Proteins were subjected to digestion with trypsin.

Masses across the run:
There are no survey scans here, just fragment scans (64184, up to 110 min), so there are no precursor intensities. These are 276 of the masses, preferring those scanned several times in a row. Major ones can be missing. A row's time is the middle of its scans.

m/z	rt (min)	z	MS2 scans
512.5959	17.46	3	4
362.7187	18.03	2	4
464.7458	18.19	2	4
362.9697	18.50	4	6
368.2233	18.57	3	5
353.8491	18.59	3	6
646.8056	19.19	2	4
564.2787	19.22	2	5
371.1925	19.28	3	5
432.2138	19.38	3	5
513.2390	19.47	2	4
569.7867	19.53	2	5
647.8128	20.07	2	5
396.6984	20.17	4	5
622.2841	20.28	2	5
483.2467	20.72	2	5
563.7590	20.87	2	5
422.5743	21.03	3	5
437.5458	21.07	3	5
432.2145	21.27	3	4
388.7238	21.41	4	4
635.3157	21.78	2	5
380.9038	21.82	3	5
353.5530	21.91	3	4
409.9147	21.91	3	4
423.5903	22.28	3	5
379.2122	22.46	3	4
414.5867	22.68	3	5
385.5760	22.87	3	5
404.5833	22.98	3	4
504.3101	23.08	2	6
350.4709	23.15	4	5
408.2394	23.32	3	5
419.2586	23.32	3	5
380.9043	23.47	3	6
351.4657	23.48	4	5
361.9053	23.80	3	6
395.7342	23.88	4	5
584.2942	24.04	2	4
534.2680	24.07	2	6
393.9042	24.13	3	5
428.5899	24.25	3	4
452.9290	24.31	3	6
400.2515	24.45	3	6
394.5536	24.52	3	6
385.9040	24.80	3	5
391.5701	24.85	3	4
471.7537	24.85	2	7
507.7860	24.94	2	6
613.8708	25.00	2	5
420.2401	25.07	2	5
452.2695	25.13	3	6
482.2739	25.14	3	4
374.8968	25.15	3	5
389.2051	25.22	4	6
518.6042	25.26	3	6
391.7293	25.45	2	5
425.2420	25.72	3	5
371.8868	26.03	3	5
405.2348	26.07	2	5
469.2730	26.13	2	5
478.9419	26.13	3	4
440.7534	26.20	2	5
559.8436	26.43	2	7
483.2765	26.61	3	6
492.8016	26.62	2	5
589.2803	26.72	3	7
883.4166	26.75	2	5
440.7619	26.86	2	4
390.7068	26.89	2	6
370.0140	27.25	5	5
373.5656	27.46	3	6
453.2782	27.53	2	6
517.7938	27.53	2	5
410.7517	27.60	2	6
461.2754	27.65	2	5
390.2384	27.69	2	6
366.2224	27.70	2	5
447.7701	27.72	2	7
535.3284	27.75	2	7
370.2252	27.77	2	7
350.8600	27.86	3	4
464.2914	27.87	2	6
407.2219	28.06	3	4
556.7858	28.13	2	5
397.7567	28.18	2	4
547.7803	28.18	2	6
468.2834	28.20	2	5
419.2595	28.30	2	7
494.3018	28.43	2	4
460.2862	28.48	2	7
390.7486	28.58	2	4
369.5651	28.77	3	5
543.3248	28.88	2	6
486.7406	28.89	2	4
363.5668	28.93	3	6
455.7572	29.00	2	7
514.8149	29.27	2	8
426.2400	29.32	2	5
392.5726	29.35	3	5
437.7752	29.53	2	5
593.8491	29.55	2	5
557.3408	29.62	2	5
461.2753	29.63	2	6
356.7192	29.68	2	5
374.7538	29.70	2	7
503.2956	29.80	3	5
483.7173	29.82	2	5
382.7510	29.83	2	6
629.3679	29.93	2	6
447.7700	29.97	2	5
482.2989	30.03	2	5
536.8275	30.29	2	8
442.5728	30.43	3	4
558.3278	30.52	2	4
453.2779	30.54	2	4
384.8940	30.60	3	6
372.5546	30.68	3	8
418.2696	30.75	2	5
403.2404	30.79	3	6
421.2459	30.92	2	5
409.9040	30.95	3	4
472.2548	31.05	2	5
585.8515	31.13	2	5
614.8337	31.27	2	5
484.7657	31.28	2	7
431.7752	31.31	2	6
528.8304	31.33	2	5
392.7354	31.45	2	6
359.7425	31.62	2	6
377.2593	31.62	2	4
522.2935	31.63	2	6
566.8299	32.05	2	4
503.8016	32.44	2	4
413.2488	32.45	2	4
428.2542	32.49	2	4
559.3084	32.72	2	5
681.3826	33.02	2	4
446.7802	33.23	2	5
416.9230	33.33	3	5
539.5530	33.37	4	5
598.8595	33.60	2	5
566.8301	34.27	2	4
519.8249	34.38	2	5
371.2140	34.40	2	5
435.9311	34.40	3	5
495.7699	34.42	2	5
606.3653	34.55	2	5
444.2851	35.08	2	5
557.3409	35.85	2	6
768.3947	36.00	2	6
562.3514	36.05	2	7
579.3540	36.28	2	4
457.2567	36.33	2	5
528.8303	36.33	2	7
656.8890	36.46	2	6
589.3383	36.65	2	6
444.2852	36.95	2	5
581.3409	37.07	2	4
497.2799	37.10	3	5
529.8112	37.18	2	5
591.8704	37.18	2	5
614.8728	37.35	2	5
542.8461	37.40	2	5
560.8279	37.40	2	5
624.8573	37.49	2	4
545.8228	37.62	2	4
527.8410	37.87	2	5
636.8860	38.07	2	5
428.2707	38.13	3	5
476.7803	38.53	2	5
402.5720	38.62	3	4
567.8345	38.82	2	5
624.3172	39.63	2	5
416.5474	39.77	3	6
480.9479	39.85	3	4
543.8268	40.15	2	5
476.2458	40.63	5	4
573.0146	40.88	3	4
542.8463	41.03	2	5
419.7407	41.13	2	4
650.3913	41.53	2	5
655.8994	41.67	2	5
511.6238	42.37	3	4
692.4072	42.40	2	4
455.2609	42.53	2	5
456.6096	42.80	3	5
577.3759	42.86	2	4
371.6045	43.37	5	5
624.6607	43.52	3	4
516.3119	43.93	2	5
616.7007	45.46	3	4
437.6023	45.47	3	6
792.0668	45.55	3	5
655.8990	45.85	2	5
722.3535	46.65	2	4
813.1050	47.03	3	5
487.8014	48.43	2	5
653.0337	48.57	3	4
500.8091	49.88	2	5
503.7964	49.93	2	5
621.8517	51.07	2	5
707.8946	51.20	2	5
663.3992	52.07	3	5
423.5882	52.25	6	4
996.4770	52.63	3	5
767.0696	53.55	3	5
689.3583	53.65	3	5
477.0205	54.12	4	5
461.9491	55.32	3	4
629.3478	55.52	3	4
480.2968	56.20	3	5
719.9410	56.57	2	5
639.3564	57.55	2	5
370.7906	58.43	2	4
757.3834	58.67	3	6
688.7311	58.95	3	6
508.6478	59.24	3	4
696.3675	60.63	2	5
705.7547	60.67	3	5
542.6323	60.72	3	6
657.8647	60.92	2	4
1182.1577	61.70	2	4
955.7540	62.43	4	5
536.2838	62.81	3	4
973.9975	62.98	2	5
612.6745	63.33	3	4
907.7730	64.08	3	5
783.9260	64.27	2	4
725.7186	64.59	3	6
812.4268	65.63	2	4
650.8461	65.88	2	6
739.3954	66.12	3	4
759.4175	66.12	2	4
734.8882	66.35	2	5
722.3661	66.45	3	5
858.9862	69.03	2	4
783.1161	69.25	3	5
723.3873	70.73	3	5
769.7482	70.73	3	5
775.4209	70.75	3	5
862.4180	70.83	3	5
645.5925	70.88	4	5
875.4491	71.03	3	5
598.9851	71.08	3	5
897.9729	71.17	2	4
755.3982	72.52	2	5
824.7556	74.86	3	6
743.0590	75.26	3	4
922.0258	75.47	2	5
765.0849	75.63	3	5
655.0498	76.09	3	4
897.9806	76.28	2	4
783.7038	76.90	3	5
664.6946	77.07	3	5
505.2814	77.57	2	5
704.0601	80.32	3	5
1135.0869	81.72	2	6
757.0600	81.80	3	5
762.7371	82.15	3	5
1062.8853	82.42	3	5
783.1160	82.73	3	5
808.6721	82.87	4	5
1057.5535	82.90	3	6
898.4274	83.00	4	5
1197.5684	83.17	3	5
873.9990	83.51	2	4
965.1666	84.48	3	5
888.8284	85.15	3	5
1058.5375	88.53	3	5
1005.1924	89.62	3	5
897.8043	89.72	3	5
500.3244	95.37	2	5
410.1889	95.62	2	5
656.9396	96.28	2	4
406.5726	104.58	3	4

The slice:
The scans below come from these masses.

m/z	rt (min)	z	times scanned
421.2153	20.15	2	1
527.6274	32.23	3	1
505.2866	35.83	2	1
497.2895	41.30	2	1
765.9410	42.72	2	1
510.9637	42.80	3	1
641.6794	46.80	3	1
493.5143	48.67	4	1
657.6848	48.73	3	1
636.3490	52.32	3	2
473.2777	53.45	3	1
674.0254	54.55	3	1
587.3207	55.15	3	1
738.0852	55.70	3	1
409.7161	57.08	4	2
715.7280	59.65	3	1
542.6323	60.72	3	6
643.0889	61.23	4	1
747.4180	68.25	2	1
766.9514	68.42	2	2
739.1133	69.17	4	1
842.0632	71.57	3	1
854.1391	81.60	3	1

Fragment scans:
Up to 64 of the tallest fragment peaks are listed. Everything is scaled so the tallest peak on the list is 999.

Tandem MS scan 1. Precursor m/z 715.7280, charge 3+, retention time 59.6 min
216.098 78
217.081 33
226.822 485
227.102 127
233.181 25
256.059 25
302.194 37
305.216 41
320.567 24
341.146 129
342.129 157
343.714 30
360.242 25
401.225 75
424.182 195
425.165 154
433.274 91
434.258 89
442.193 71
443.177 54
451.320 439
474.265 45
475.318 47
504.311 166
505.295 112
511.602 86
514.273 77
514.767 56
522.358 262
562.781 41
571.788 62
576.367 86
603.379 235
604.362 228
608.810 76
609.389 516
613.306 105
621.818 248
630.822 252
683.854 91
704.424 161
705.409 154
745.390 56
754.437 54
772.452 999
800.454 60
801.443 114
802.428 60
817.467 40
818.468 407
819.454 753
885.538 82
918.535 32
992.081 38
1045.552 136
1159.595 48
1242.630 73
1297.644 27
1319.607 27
Top candidate: [TMTpro]-QAVTN[Deamidated]PENTIYSAK[TMTpro] - 90% / [TMTpro]-Q[Deamidated]AVTNPENTIYSAK[TMTpro] - 5%
The fragments leave the site open.
Peak labels (first sequence): 216.098 -> internal NT, 217.081 -> internal TN[Deamidated], 227.102 -> internal PE, 305.216 -> whole tag, 341.146 -> internal PEN, 342.129 -> internal N[Deamidated]PE, 433.274 -> b_1, 442.193 -> internal PENT, 443.177 -> internal TN[Deamidated]PE, 451.320 -> y_1, 504.311 -> b_2, 522.358 -> y_2, 603.379 -> b_3, 609.389 -> y_3, 704.424 -> b_4, 754.437 -> y_4-H2O, 772.452 -> y_4, 801.443 -> b_5-H2O, 802.428 -> b_5-NH3, 819.454 -> b_5, 885.538 -> y_5, 1045.552 -> b_7, 1159.595 -> b_8, 1242.630 -> b_9-H2O

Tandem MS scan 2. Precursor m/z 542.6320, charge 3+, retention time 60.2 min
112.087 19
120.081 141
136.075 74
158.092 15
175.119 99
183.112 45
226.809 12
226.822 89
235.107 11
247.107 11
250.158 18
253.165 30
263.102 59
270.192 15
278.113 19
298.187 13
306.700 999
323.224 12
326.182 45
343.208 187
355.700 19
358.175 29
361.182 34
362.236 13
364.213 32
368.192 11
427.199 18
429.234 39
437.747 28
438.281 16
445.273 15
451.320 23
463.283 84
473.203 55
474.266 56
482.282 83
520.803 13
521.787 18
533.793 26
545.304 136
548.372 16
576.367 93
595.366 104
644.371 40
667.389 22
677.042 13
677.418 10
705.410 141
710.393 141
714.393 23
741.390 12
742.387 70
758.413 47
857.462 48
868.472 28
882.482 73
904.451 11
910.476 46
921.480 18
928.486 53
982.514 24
Top candidate: [TMTpro]-GTIEYNVALGER - 99%
Peak labels: 112.087 -> immonium R-NH3, 136.075 -> immonium Y, 158.092 -> y_1-NH3, 175.119 -> y_1, 361.182 -> y_3, 362.236 -> b_1, 445.273 -> b_2-H2O, 463.283 -> b_2, 474.266 -> y_4, 545.304 -> y_5, 548.372 -> a_3, 576.367 -> b_3, 644.371 -> y_6, 677.418 -> a_4, 705.410 -> b_4, 741.390 -> y_7-NH3, 758.413 -> y_7, 868.472 -> b_5, 904.451 -> y_8-NH3, 921.480 -> y_8, 982.514 -> b_6

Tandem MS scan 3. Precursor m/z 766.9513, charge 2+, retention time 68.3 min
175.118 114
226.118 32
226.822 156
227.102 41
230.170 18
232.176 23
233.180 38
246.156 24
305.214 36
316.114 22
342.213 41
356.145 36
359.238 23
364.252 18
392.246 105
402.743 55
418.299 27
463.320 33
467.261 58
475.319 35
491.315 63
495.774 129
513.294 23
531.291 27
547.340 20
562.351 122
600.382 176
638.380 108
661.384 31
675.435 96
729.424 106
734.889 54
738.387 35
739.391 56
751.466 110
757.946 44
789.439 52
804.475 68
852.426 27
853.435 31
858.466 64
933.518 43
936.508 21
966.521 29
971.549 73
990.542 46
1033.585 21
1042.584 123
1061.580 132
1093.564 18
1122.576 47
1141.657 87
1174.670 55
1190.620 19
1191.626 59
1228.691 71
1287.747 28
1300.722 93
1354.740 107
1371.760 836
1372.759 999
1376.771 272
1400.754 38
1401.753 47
Top candidate: [TMTpro]-SVALEEGAILAR - 99%
Peak labels: 175.118 -> y_1, 246.156 -> y_2, 305.214 -> whole tag, 316.114 -> internal EEG, 342.213 -> y_3-NH3, 359.238 -> y_3, 364.252 -> a_1, 392.246 -> b_1, 463.320 -> a_2, 491.315 -> b_2, 562.351 -> b_3, 600.382 -> y_6, 675.435 -> b_4, 729.424 -> y_7, 757.946 -> precursor-H2O 2+, 804.475 -> b_5, 858.466 -> y_8, 933.518 -> b_6, 971.549 -> y_9, 990.542 -> b_7, 1033.585 -> a_8, 1042.584 -> y_10, 1061.580 -> b_8, 1141.657 -> y_11, 1174.670 -> b_9, 1287.747 -> b_10

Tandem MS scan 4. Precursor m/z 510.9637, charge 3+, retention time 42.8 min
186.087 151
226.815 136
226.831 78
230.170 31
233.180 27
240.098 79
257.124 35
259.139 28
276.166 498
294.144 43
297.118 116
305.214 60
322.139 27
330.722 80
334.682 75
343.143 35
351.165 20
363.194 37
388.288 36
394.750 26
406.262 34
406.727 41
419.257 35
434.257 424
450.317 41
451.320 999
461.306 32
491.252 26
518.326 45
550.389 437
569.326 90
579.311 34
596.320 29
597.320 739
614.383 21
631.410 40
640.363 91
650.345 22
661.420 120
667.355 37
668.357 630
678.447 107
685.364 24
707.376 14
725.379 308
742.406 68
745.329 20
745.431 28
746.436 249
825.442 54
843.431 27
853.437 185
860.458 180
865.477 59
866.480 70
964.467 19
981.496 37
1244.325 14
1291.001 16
Top candidate: [TMTpro]-EYAGQQVK[TMTpro] - 99%
Peak labels: 186.087 -> internal GQ, 257.124 -> internal QQ, 305.214 -> whole tag, 406.262 -> a_1, 434.257 -> b_1, 451.320 -> y_1, 550.389 -> y_2, 569.326 -> a_2, 579.311 -> b_2-H2O, 597.320 -> b_2, 640.363 -> a_3, 650.345 -> b_3-H2O, 661.420 -> y_3-NH3, 668.357 -> b_3, 678.447 -> y_3, 725.379 -> b_4, 825.442 -> a_5, 853.437 -> b_5, 964.467 -> b_6-NH3, 981.496 -> b_6

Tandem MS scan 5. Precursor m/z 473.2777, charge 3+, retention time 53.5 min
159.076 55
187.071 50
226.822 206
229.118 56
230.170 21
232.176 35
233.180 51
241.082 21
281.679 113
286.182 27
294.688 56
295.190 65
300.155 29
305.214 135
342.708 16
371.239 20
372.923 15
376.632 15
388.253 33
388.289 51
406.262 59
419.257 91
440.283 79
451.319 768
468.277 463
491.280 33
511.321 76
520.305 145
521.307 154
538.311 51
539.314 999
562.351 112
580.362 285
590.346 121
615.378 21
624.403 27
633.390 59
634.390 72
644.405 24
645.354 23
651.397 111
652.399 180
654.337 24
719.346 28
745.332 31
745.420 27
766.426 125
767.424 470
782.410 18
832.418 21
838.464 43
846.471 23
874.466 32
Top candidate: [TMTpro]-YAIDAEK[TMTpro] - 99%
Peak labels: 159.076 -> internal DA-CO, 187.071 -> internal DA, 229.118 -> internal ID, 281.679 -> y_2-H2O 2+, 300.155 -> internal AID, 305.214 -> whole tag, 440.283 -> a_1, 451.319 -> y_1, 468.277 -> b_1, 511.321 -> a_2, 521.307 -> b_2-H2O, 539.314 -> b_2, 562.351 -> y_2-H2O, 580.362 -> y_2, 624.403 -> a_3, 633.390 -> y_3-H2O, 634.390 -> b_3-H2O, 651.397 -> y_3, 652.399 -> b_3, 766.426 -> y_4, 767.424 -> b_4, 838.464 -> b_5

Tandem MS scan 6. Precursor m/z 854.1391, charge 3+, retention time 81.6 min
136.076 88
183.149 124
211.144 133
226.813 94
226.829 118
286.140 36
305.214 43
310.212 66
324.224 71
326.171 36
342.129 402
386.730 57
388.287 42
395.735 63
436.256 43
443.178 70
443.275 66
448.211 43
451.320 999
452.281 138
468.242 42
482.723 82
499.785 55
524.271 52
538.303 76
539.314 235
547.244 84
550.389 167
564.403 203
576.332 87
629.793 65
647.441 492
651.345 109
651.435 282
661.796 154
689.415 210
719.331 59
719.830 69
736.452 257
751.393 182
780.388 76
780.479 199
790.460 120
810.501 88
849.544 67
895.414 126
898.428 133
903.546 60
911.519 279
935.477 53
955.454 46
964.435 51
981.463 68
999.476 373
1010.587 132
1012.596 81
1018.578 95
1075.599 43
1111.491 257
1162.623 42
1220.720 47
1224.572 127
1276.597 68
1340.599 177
Top candidate: [TMTpro]-GDVITLDGSTGEVYLGEVK[TMTpro] - 99%
Peak labels: 136.076 -> immonium Y, 286.140 -> internal LDG, 305.214 -> whole tag, 451.320 -> y_1, 550.389 -> y_2, 576.332 -> b_3, 689.415 -> b_4, 736.452 -> y_4, 790.460 -> b_5, 849.544 -> y_5, 903.546 -> b_6, 1012.596 -> y_6, 1018.578 -> b_7, 1075.599 -> b_8, 1162.623 -> b_9

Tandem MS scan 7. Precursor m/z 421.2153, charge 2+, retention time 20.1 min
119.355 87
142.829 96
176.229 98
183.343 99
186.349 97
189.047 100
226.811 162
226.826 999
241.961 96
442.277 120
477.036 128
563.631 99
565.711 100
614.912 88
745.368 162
Top candidate: no reliable match

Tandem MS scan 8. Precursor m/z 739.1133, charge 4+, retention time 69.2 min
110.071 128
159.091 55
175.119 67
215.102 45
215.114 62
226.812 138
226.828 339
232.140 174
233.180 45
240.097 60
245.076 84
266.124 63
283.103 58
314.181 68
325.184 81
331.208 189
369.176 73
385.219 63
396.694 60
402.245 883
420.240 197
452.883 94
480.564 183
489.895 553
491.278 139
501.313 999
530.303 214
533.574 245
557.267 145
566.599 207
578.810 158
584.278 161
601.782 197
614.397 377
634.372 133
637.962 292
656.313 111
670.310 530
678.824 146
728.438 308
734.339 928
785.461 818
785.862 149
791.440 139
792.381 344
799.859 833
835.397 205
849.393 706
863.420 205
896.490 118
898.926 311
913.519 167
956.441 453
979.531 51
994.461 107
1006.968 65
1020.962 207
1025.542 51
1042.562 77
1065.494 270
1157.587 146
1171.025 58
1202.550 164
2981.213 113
Top candidate: [TMTpro]-DAWDAMAHHQMVVDEQGNLVAVGR - 99%
Peak labels: 110.071 -> immonium H, 159.091 -> immonium W, 175.119 -> y_1, 215.102 -> internal VD, 215.114 -> y_2-NH3, 232.140 -> y_2, 245.076 -> internal DE, 266.124 -> internal HQ, 314.181 -> y_3-NH3, 331.208 -> y_3, 385.219 -> y_4-NH3, 402.245 -> y_4, 420.240 -> b_1, 489.895 -> b_10 3+, 491.278 -> b_2, 501.313 -> y_5, 533.574 -> b_11 3+, 566.599 -> b_12 3+, 601.782 -> b_8 2+, 614.397 -> y_6, 637.962 -> b_14 3+, 670.310 -> b_9 2+, 728.438 -> y_7, 734.339 -> b_10 2+, 785.461 -> y_8, 792.381 -> b_4, 799.859 -> b_11 2+, 849.393 -> b_12 2+, 863.420 -> b_5, 896.490 -> y_9-NH3, 898.926 -> b_13 2+, 913.519 -> y_9, 956.441 -> b_14 2+, 994.461 -> b_6, 1020.962 -> b_15 2+, 1025.542 -> y_10-NH3, 1042.562 -> y_10, 1065.494 -> b_7, 1157.587 -> y_11, 1202.550 -> b_8

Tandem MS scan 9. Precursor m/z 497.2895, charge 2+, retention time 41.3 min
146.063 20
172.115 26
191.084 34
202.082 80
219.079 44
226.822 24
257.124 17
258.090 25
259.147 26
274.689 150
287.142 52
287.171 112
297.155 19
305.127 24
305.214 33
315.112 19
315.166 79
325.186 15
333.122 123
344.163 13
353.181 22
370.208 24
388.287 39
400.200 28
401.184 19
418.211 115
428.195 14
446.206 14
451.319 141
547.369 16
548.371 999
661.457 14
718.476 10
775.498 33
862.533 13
Top candidate: MSGGLPK[TMTpro] - 99%
Peak labels: 191.084 -> a_2, 202.082 -> internal SGG, 219.079 -> b_2, 258.090 -> b_3-H2O, 305.127 -> a_4, 305.214 -> whole tag, 315.112 -> b_4-H2O, 315.166 -> internal SGGL, 325.186 -> internal GGLP, 333.122 -> b_4, 418.211 -> a_5, 428.195 -> b_5-H2O, 446.206 -> b_5, 451.319 -> y_1, 548.371 -> y_2, 661.457 -> y_3, 718.476 -> y_4, 775.498 -> y_5, 862.533 -> y_6

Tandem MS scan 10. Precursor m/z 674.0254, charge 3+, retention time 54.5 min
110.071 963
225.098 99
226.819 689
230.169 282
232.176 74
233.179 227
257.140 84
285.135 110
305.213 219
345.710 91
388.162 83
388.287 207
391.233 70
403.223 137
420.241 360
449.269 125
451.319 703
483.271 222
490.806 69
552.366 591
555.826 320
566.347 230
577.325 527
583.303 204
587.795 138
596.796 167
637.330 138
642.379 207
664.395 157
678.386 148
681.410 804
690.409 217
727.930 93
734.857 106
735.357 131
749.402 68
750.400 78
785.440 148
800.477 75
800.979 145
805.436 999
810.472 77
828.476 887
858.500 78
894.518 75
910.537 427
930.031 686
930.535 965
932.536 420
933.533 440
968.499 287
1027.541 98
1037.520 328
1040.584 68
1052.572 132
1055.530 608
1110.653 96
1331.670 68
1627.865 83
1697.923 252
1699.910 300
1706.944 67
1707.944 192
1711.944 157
Top candidate: [TMTpro]-GSQIDYSHFETK[TMTpro] - 99%
Peak labels: 110.071 -> immonium H, 225.098 -> internal SH, 257.140 -> internal HF-CO, 285.135 -> internal HF, 305.213 -> whole tag, 388.162 -> internal YSH, 449.269 -> b_2, 451.319 -> y_1, 483.271 -> y_5 2+, 552.366 -> y_2, 577.325 -> b_3, 587.795 -> b_8-H2O 2+, 596.796 -> b_8 2+, 681.410 -> y_3, 690.409 -> b_4, 734.857 -> b_10 2+, 735.357 -> b_10 2+ M+1, 805.436 -> b_5, 810.472 -> y_4-H2O, 828.476 -> y_4, 968.499 -> b_6, 1027.541 -> a_7, 1037.520 -> b_7-H2O, 1052.572 -> y_6, 1055.530 -> b_7

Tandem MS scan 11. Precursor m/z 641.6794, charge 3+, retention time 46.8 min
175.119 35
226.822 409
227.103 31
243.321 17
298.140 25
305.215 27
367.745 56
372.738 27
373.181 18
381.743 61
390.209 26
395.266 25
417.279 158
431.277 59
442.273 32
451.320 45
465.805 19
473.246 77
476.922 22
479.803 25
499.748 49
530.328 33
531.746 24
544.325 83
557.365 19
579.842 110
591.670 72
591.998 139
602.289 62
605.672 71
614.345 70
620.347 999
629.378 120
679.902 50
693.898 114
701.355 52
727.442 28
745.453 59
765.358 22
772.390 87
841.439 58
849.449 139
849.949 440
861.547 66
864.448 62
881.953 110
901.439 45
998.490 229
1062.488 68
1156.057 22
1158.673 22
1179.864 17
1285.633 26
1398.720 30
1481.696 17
Top candidate: [TMTpro]-RISTVPEAVEM[Oxidation]QSR - 99%
Peak labels: 175.119 -> y_1, 305.215 -> whole tag, 372.738 -> b_4-H2O 2+, 373.181 -> y_3-NH3, 381.743 -> b_4 2+, 390.209 -> y_3, 431.277 -> b_5 2+, 473.246 -> y_4-CH4SO, 479.803 -> b_6 2+, 499.748 -> y_9-CH4SO 2+, 531.746 -> y_9 2+, 544.325 -> b_7 2+, 579.842 -> b_8 2+, 602.289 -> y_5-CH4SO, 620.347 -> precursor-CH4SO 3+, 629.378 -> b_9 2+, 693.898 -> b_10 2+, 701.355 -> y_6-CH4SO, 745.453 -> b_4-NH3, 765.358 -> y_6, 772.390 -> y_7-CH4SO, 861.547 -> b_5, 901.439 -> y_8-CH4SO, 998.490 -> y_9-CH4SO, 1062.488 -> y_9, 1158.673 -> b_8, 1285.633 -> y_12-CH4SO, 1398.720 -> y_13-CH4SO

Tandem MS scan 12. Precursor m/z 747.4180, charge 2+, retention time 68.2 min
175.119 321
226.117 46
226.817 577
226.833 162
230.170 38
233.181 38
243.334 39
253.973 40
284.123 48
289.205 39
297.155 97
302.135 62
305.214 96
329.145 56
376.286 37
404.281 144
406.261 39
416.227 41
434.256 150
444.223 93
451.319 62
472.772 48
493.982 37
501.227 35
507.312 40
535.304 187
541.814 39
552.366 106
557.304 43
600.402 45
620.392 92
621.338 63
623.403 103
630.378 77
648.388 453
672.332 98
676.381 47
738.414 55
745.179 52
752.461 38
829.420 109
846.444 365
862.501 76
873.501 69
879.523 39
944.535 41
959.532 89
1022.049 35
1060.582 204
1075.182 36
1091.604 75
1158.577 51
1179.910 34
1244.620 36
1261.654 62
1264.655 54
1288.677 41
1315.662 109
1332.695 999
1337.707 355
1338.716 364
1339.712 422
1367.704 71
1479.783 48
Top candidate: [TMTpro]-ETIPQAFIDR - 99%
Peak labels: 175.119 -> y_1, 297.155 -> internal PQA, 305.214 -> whole tag, 406.261 -> a_1, 434.256 -> b_1, 444.223 -> internal PQAF, 507.312 -> a_2, 535.304 -> b_2, 557.304 -> internal PQAFI, 620.392 -> a_3, 621.338 -> y_5, 630.378 -> b_3-H2O, 648.388 -> b_3, 672.332 -> internal PQAFID, 738.414 -> precursor-H2O 2+, 829.420 -> y_7-NH3, 846.444 -> y_7, 873.501 -> b_5, 944.535 -> b_6, 959.532 -> y_8, 1060.582 -> y_9, 1091.604 -> b_7

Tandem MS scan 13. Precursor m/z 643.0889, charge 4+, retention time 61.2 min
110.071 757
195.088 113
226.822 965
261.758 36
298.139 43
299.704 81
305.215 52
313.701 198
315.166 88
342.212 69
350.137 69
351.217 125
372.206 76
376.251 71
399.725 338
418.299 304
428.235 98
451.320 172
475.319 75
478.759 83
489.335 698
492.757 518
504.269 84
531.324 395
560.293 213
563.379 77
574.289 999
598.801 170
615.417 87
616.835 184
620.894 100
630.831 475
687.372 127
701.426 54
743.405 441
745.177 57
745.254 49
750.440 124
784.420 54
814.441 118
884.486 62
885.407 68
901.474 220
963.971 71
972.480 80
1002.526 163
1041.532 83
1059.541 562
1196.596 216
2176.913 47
Top candidate: [TMTpro]-LAHGN[Deamidated]GEYLIHGTSAPDSVGLR - 99%
Peak labels: 110.071 -> immonium H, 195.088 -> internal HG, 305.215 -> whole tag, 313.701 -> b_3 2+, 315.166 -> y_6-NH3 2+, 342.212 -> b_4 2+, 350.137 -> internal GEY, 372.206 -> y_7 2+, 399.725 -> b_5 2+, 418.299 -> b_1, 428.235 -> b_6 2+, 489.335 -> b_2, 492.757 -> b_7 2+, 504.269 -> b_11 3+, 531.324 -> y_5, 574.289 -> b_8 2+, 598.801 -> y_12 2+, 630.831 -> b_9 2+, 687.372 -> b_10 2+, 743.405 -> y_7, 784.420 -> b_12 2+, 814.441 -> y_8, 901.474 -> y_9, 963.971 -> y_19-NH3 2+, 972.480 -> y_19 2+, 1002.526 -> y_10, 1041.532 -> y_11-H2O, 1059.541 -> y_11, 1196.596 -> y_12

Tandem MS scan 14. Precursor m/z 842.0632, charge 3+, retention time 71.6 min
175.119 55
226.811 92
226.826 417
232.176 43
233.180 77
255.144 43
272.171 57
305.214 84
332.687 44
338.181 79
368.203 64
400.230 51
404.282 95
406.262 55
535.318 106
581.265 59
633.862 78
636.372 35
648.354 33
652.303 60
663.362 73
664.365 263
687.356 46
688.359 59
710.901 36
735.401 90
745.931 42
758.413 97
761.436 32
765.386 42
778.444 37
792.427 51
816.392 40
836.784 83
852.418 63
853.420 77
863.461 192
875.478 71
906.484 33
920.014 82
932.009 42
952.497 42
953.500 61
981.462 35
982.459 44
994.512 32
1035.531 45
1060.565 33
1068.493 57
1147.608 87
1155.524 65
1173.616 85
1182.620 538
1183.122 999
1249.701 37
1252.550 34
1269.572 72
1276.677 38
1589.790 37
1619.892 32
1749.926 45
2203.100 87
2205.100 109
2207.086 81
Top candidate: [TMTpro]-VMEAQMNFNSSESLANEYR - 99%
Peak labels: 175.119 -> y_1, 305.214 -> whole tag, 338.181 -> y_2, 404.282 -> b_1, 535.318 -> b_2, 581.265 -> y_4, 636.372 -> a_3, 652.303 -> y_5, 664.365 -> b_3, 735.401 -> b_4, 765.386 -> y_6, 852.418 -> y_7, 863.461 -> b_5, 981.462 -> y_8, 1068.493 -> y_9, 1155.524 -> y_10, 1252.550 -> y_11-NH3, 1269.572 -> y_11

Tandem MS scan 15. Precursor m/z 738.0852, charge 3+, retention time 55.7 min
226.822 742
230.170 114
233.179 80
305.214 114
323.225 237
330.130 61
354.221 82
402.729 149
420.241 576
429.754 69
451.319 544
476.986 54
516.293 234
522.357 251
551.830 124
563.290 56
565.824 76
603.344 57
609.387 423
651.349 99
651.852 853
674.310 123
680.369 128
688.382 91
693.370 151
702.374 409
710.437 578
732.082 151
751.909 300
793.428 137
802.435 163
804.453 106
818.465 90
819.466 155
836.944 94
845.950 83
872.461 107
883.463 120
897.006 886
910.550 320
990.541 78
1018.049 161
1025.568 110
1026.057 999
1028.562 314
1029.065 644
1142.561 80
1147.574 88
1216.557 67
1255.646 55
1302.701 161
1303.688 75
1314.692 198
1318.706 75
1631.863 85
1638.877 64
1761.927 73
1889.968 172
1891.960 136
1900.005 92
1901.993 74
Top candidate: [TMTpro]-DIRDVQVGDTVTSAK[TMTpro] - 99%
Peak labels: 305.214 -> whole tag, 402.729 -> b_4 2+, 420.241 -> b_1, 451.319 -> y_1, 516.293 -> b_6 2+, 522.357 -> y_2, 565.824 -> b_7 2+, 609.387 -> y_3, 651.852 -> b_9 2+, 693.370 -> b_10-H2O 2+, 702.374 -> b_10 2+, 710.437 -> y_4, 732.082 -> precursor-H2O 3+, 751.909 -> b_11 2+, 793.428 -> b_12-H2O 2+, 802.435 -> b_12 2+, 804.453 -> b_4, 836.944 -> b_13-H2O 2+, 845.950 -> b_13 2+, 872.461 -> b_14-H2O 2+, 897.006 -> y_14 2+, 910.550 -> y_6, 1302.701 -> b_9, 1761.927 -> b_14

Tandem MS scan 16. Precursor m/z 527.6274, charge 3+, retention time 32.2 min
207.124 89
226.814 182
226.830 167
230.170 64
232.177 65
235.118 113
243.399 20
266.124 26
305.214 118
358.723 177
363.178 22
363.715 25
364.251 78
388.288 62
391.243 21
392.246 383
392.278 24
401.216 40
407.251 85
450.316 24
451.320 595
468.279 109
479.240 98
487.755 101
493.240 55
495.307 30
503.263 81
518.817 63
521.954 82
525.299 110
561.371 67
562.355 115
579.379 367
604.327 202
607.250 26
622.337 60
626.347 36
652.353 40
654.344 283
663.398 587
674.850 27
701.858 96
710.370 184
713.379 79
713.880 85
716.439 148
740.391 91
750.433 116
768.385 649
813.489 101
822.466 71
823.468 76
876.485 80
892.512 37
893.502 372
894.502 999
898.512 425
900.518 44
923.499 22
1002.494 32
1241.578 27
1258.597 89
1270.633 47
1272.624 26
Top candidate: [TMTpro]-YGENPHQK[TMTpro] - 99%
Peak labels: 305.214 -> whole tag, 358.723 -> y_3 2+, 363.178 -> internal PHQ, 407.251 -> y_4 2+, 451.320 -> y_1, 468.279 -> b_1, 493.240 -> b_6-NH3 2+, 521.954 -> precursor-NH3 3+, 525.299 -> b_2, 561.371 -> y_2-H2O, 562.355 -> y_2-NH3, 579.379 -> y_2, 626.347 -> a_3, 654.344 -> b_3, 716.439 -> y_3, 740.391 -> a_4, 768.385 -> b_4, 813.489 -> y_4, 1002.494 -> b_6

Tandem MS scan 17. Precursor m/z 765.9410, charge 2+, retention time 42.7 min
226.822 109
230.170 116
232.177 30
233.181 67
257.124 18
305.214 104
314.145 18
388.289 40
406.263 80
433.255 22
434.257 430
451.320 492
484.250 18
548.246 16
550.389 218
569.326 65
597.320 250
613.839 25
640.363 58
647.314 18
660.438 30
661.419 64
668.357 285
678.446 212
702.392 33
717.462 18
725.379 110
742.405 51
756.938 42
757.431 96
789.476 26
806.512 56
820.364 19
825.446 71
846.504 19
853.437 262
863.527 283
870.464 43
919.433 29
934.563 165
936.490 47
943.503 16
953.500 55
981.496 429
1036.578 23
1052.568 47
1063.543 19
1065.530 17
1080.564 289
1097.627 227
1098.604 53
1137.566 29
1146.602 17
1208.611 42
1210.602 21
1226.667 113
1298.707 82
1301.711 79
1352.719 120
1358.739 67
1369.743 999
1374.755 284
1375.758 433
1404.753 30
The same neutral mass as scan 4, in a different charge state and at about the same time. Recurring here: scan 4's b_2, b_3, b_4, b_5, b_6, y_1, y_2 and y_3.
Top candidate: [TMTpro]-EYAGQQVK[TMTpro] - 99%
Peak labels: 257.124 -> internal QQ, 305.214 -> whole tag, 314.145 -> internal GQQ, 406.263 -> a_1, 434.257 -> b_1, 451.320 -> y_1, 550.389 -> y_2, 569.326 -> a_2, 597.320 -> b_2, 640.363 -> a_3, 660.438 -> y_3-H2O, 661.419 -> y_3-NH3, 668.357 -> b_3, 678.446 -> y_3, 725.379 -> b_4, 756.938 -> precursor-H2O 2+, 757.431 -> precursor-NH3 2+, 789.476 -> y_4-NH3, 806.512 -> y_4, 825.446 -> a_5, 846.504 -> y_5-NH3, 853.437 -> b_5, 863.527 -> y_5, 934.563 -> y_6, 953.500 -> a_6, 981.496 -> b_6, 1052.568 -> a_7, 1063.543 -> b_7-NH3, 1080.564 -> b_7, 1097.627 -> y_7

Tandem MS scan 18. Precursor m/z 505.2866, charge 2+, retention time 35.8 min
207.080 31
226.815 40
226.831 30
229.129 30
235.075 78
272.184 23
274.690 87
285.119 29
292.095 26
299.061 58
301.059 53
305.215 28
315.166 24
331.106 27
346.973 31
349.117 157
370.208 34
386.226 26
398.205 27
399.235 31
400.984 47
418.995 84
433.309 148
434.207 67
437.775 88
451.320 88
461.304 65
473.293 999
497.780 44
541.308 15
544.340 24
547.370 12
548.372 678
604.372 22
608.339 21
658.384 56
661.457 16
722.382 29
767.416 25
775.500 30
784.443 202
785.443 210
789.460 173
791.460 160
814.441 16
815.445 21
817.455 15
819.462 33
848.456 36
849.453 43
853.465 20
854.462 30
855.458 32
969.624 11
Against scan 9, this peptide measures about 15.99 Da heavier. Shared peaks include scan 9's y_1, y_2, y_3 and y_5. Shifted by that mass: scan 9's b_2 to 235.075, b_4 to 349.117.
Top candidate: M[Oxidation]SGGLPK[TMTpro] - 99%
Peak labels: 207.080 -> a_2, 235.075 -> b_2, 285.119 -> b_4-CH4SO, 292.095 -> b_3, 305.215 -> whole tag, 315.166 -> internal SGGL, 331.106 -> b_4-H2O, 349.117 -> b_4, 398.205 -> b_5-CH4SO, 433.309 -> y_1-H2O, 451.320 -> y_1, 548.372 -> y_2, 661.457 -> y_3, 775.500 -> y_5

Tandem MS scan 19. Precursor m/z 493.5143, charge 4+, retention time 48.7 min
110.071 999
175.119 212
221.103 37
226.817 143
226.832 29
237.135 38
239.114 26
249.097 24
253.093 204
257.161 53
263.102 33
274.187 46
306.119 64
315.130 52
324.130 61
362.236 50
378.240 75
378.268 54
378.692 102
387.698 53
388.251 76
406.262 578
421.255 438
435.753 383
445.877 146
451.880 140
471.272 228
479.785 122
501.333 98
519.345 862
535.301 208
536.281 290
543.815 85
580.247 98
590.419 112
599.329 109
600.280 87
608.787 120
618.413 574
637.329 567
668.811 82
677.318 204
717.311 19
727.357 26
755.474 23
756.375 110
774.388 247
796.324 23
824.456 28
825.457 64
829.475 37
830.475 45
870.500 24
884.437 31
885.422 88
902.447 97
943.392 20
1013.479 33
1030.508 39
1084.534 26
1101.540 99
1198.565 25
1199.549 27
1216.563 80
Top candidate: [TMTpro]-TLVHDAQQHTDFVR - 99%
Peak labels: 110.071 -> immonium H, 175.119 -> y_1, 221.103 -> internal HT-H2O, 237.135 -> internal VH, 239.114 -> internal HT, 253.093 -> internal HD, 257.161 -> y_2-NH3, 263.102 -> internal DF, 274.187 -> y_2, 315.130 -> internal DAQ, 324.130 -> internal HDA, 378.240 -> b_4 2+, 378.268 -> a_1, 378.692 -> y_6-H2O 2+, 387.698 -> y_6 2+, 406.262 -> b_1, 421.255 -> y_3, 435.753 -> b_5 2+, 451.880 -> y_11 3+, 471.272 -> b_6 2+, 501.333 -> b_2-H2O, 519.345 -> b_2, 535.301 -> b_7 2+, 536.281 -> y_4, 590.419 -> a_3, 599.329 -> b_8 2+, 600.280 -> y_10-NH3 2+, 608.787 -> y_10 2+, 618.413 -> b_3, 637.329 -> y_5, 668.811 -> y_11-NH3 2+, 677.318 -> y_11 2+, 755.474 -> b_4, 756.375 -> y_6-H2O, 774.388 -> y_6, 870.500 -> b_5, 884.437 -> y_7-H2O, 885.422 -> y_7-NH3, 902.447 -> y_7, 1013.479 -> y_8-NH3, 1030.508 -> y_8, 1101.540 -> y_9, 1198.565 -> y_10-H2O, 1199.549 -> y_10-NH3, 1216.563 -> y_10

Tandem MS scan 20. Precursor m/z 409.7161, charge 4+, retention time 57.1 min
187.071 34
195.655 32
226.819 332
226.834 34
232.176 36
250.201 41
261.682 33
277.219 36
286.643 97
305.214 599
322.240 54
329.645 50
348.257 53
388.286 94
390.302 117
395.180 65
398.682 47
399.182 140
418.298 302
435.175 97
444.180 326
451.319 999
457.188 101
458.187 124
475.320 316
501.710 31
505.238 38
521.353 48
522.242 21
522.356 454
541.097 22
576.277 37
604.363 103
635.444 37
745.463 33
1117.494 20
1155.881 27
Top candidate: unknown

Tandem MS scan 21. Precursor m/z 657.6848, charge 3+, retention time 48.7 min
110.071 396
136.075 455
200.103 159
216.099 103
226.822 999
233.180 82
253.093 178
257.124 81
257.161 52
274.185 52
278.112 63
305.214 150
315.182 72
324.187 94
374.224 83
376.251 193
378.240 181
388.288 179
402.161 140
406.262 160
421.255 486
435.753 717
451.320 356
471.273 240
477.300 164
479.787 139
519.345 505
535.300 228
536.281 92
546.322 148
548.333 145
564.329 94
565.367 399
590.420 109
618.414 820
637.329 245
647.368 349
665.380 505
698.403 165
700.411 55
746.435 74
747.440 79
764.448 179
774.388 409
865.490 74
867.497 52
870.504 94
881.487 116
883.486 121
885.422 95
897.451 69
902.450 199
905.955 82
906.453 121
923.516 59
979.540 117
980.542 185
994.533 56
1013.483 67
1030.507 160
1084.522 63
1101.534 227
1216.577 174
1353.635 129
The same neutral mass as scan 19, in a different charge state and at about the same time. Shared peaks include that scan's y_3, y_4, y_5, y_6, y_7, y_8, y_9 and y_10.
Top candidate: [TMTpro]-TLVHDAQQHTDFVR - 99%
Peak labels: 110.071 -> immonium H, 200.103 -> internal AQ, 253.093 -> internal HD, 257.124 -> internal QQ, 257.161 -> y_2-NH3, 274.185 -> y_2, 305.214 -> whole tag, 378.240 -> b_4 2+, 406.262 -> b_1, 421.255 -> y_3, 435.753 -> b_5 2+, 471.273 -> b_6 2+, 519.345 -> b_2, 535.300 -> b_7 2+, 536.281 -> y_4, 590.420 -> a_3, 618.414 -> b_3, 637.329 -> y_5, 774.388 -> y_6, 870.504 -> b_5, 885.422 -> y_7-NH3, 902.450 -> y_7, 923.516 -> b_6-H2O, 1013.483 -> y_8-NH3, 1030.507 -> y_8, 1084.522 -> y_9-NH3, 1101.534 -> y_9, 1216.577 -> y_10, 1353.635 -> y_11

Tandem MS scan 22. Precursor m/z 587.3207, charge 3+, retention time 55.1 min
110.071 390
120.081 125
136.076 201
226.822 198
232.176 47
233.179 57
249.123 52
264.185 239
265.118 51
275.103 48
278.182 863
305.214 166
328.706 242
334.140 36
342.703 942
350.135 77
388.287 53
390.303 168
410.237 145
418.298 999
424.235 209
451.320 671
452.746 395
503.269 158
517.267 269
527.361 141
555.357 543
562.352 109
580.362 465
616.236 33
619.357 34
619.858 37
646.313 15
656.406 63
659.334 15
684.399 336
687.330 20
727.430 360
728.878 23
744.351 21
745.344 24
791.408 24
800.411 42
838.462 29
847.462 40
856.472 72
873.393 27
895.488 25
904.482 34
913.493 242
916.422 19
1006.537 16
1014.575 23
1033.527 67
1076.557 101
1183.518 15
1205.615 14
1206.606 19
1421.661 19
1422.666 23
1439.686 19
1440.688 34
Top candidate: [TMTpro]-LHEYGEFEK[TMTpro] - 99%
Peak labels: 110.071 -> immonium H, 120.081 -> immonium F, 136.076 -> immonium Y, 278.182 -> b_2 2+, 305.214 -> whole tag, 334.140 -> internal GEF, 342.703 -> b_3 2+, 350.135 -> internal EYG, 390.303 -> a_1, 418.298 -> b_1, 424.235 -> b_4 2+, 451.320 -> y_1, 452.746 -> b_5 2+, 517.267 -> b_6 2+, 527.361 -> a_2, 555.357 -> b_2, 562.352 -> y_2-H2O, 580.362 -> y_2, 646.313 -> b_8-H2O 2+, 656.406 -> a_3, 684.399 -> b_3, 727.430 -> y_3, 838.462 -> y_4-H2O, 847.462 -> b_4, 856.472 -> y_4, 895.488 -> y_5-H2O, 904.482 -> b_5, 913.493 -> y_5, 1033.527 -> b_6, 1076.557 -> y_6

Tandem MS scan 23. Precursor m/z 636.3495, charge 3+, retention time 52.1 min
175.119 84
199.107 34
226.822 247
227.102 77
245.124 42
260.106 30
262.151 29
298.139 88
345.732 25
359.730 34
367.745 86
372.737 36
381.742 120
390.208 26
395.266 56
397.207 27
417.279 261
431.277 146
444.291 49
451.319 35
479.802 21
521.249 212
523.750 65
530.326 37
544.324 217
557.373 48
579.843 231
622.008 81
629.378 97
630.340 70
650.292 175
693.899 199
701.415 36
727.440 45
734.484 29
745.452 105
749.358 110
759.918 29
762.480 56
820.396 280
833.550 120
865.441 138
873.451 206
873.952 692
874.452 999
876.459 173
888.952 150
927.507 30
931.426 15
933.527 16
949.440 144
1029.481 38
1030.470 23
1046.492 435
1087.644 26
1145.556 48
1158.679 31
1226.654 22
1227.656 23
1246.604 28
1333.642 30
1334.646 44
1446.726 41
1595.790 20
Relative to scan 11, this peptide measures about 15.99 Da lighter. The peaks in common include that scan's b_6 2+, b_7 2+, b_8, b_8 2+, b_9 2+, b_10 2+, y_1 and y_3. Shifted by that mass, divided by the ion's charge: scan 11's y_6 to 749.358, y_9 to 1046.492, y_9 2+ to 523.750.
Top candidate: [TMTpro]-RISTVPEAVEMQSR - 99%
Peak labels: 175.119 -> y_1, 199.107 -> internal PE-CO, 227.102 -> internal PE, 245.124 -> y_2-NH3, 260.106 -> internal MQ, 262.151 -> y_2, 298.139 -> internal PEA, 372.737 -> b_4-H2O 2+, 381.742 -> b_4 2+, 390.208 -> y_3, 397.207 -> internal VPEA, 431.277 -> b_5 2+, 479.802 -> b_6 2+, 521.249 -> y_4, 523.750 -> y_9 2+, 544.324 -> b_7 2+, 557.373 -> b_2-NH3, 579.843 -> b_8 2+, 629.378 -> b_9 2+, 630.340 -> precursor-H2O 3+, 650.292 -> y_5, 693.899 -> b_10 2+, 734.484 -> a_4, 745.452 -> b_4-NH3, 749.358 -> y_6, 762.480 -> b_4, 820.396 -> y_7, 931.426 -> y_8-H2O, 949.440 -> y_8, 1046.492 -> y_9, 1087.644 -> b_7, 1145.556 -> y_10, 1158.679 -> b_8, 1246.604 -> y_11, 1333.642 -> y_12, 1334.646 -> y_12 M+1, 1446.726 -> y_13

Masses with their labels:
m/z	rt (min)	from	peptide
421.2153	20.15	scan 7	unknown
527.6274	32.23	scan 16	[TMTpro]-YGENPHQK[TMTpro]
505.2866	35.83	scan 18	M[Oxidation]SGGLPK[TMTpro]
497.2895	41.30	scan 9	MSGGLPK[TMTpro]
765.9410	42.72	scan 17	[TMTpro]-EYAGQQVK[TMTpro]
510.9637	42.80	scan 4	[TMTpro]-EYAGQQVK[TMTpro]
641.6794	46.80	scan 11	[TMTpro]-RISTVPEAVEM[Oxidation]QSR
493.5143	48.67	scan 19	[TMTpro]-TLVHDAQQHTDFVR
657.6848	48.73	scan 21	[TMTpro]-TLVHDAQQHTDFVR
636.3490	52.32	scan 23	[TMTpro]-RISTVPEAVEMQSR
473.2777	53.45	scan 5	[TMTpro]-YAIDAEK[TMTpro]
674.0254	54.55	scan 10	[TMTpro]-GSQIDYSHFETK[TMTpro]
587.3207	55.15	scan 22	[TMTpro]-LHEYGEFEK[TMTpro]
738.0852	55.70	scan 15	[TMTpro]-DIRDVQVGDTVTSAK[TMTpro]
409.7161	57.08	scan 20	unknown
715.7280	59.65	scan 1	[TMTpro]-QAVTN[Deamidated]PENTIYSAK[TMTpro] (site uncertain)
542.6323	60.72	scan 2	[TMTpro]-GTIEYNVALGER
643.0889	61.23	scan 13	[TMTpro]-LAHGN[Deamidated]GEYLIHGTSAPDSVGLR
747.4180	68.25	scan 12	[TMTpro]-ETIPQAFIDR
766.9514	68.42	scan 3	[TMTpro]-SVALEEGAILAR
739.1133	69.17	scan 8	[TMTpro]-DAWDAMAHHQMVVDEQGNLVAVGR
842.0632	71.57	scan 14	[TMTpro]-VMEAQMNFNSSESLANEYR
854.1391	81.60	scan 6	[TMTpro]-GDVITLDGSTGEVYLGEVK[TMTpro]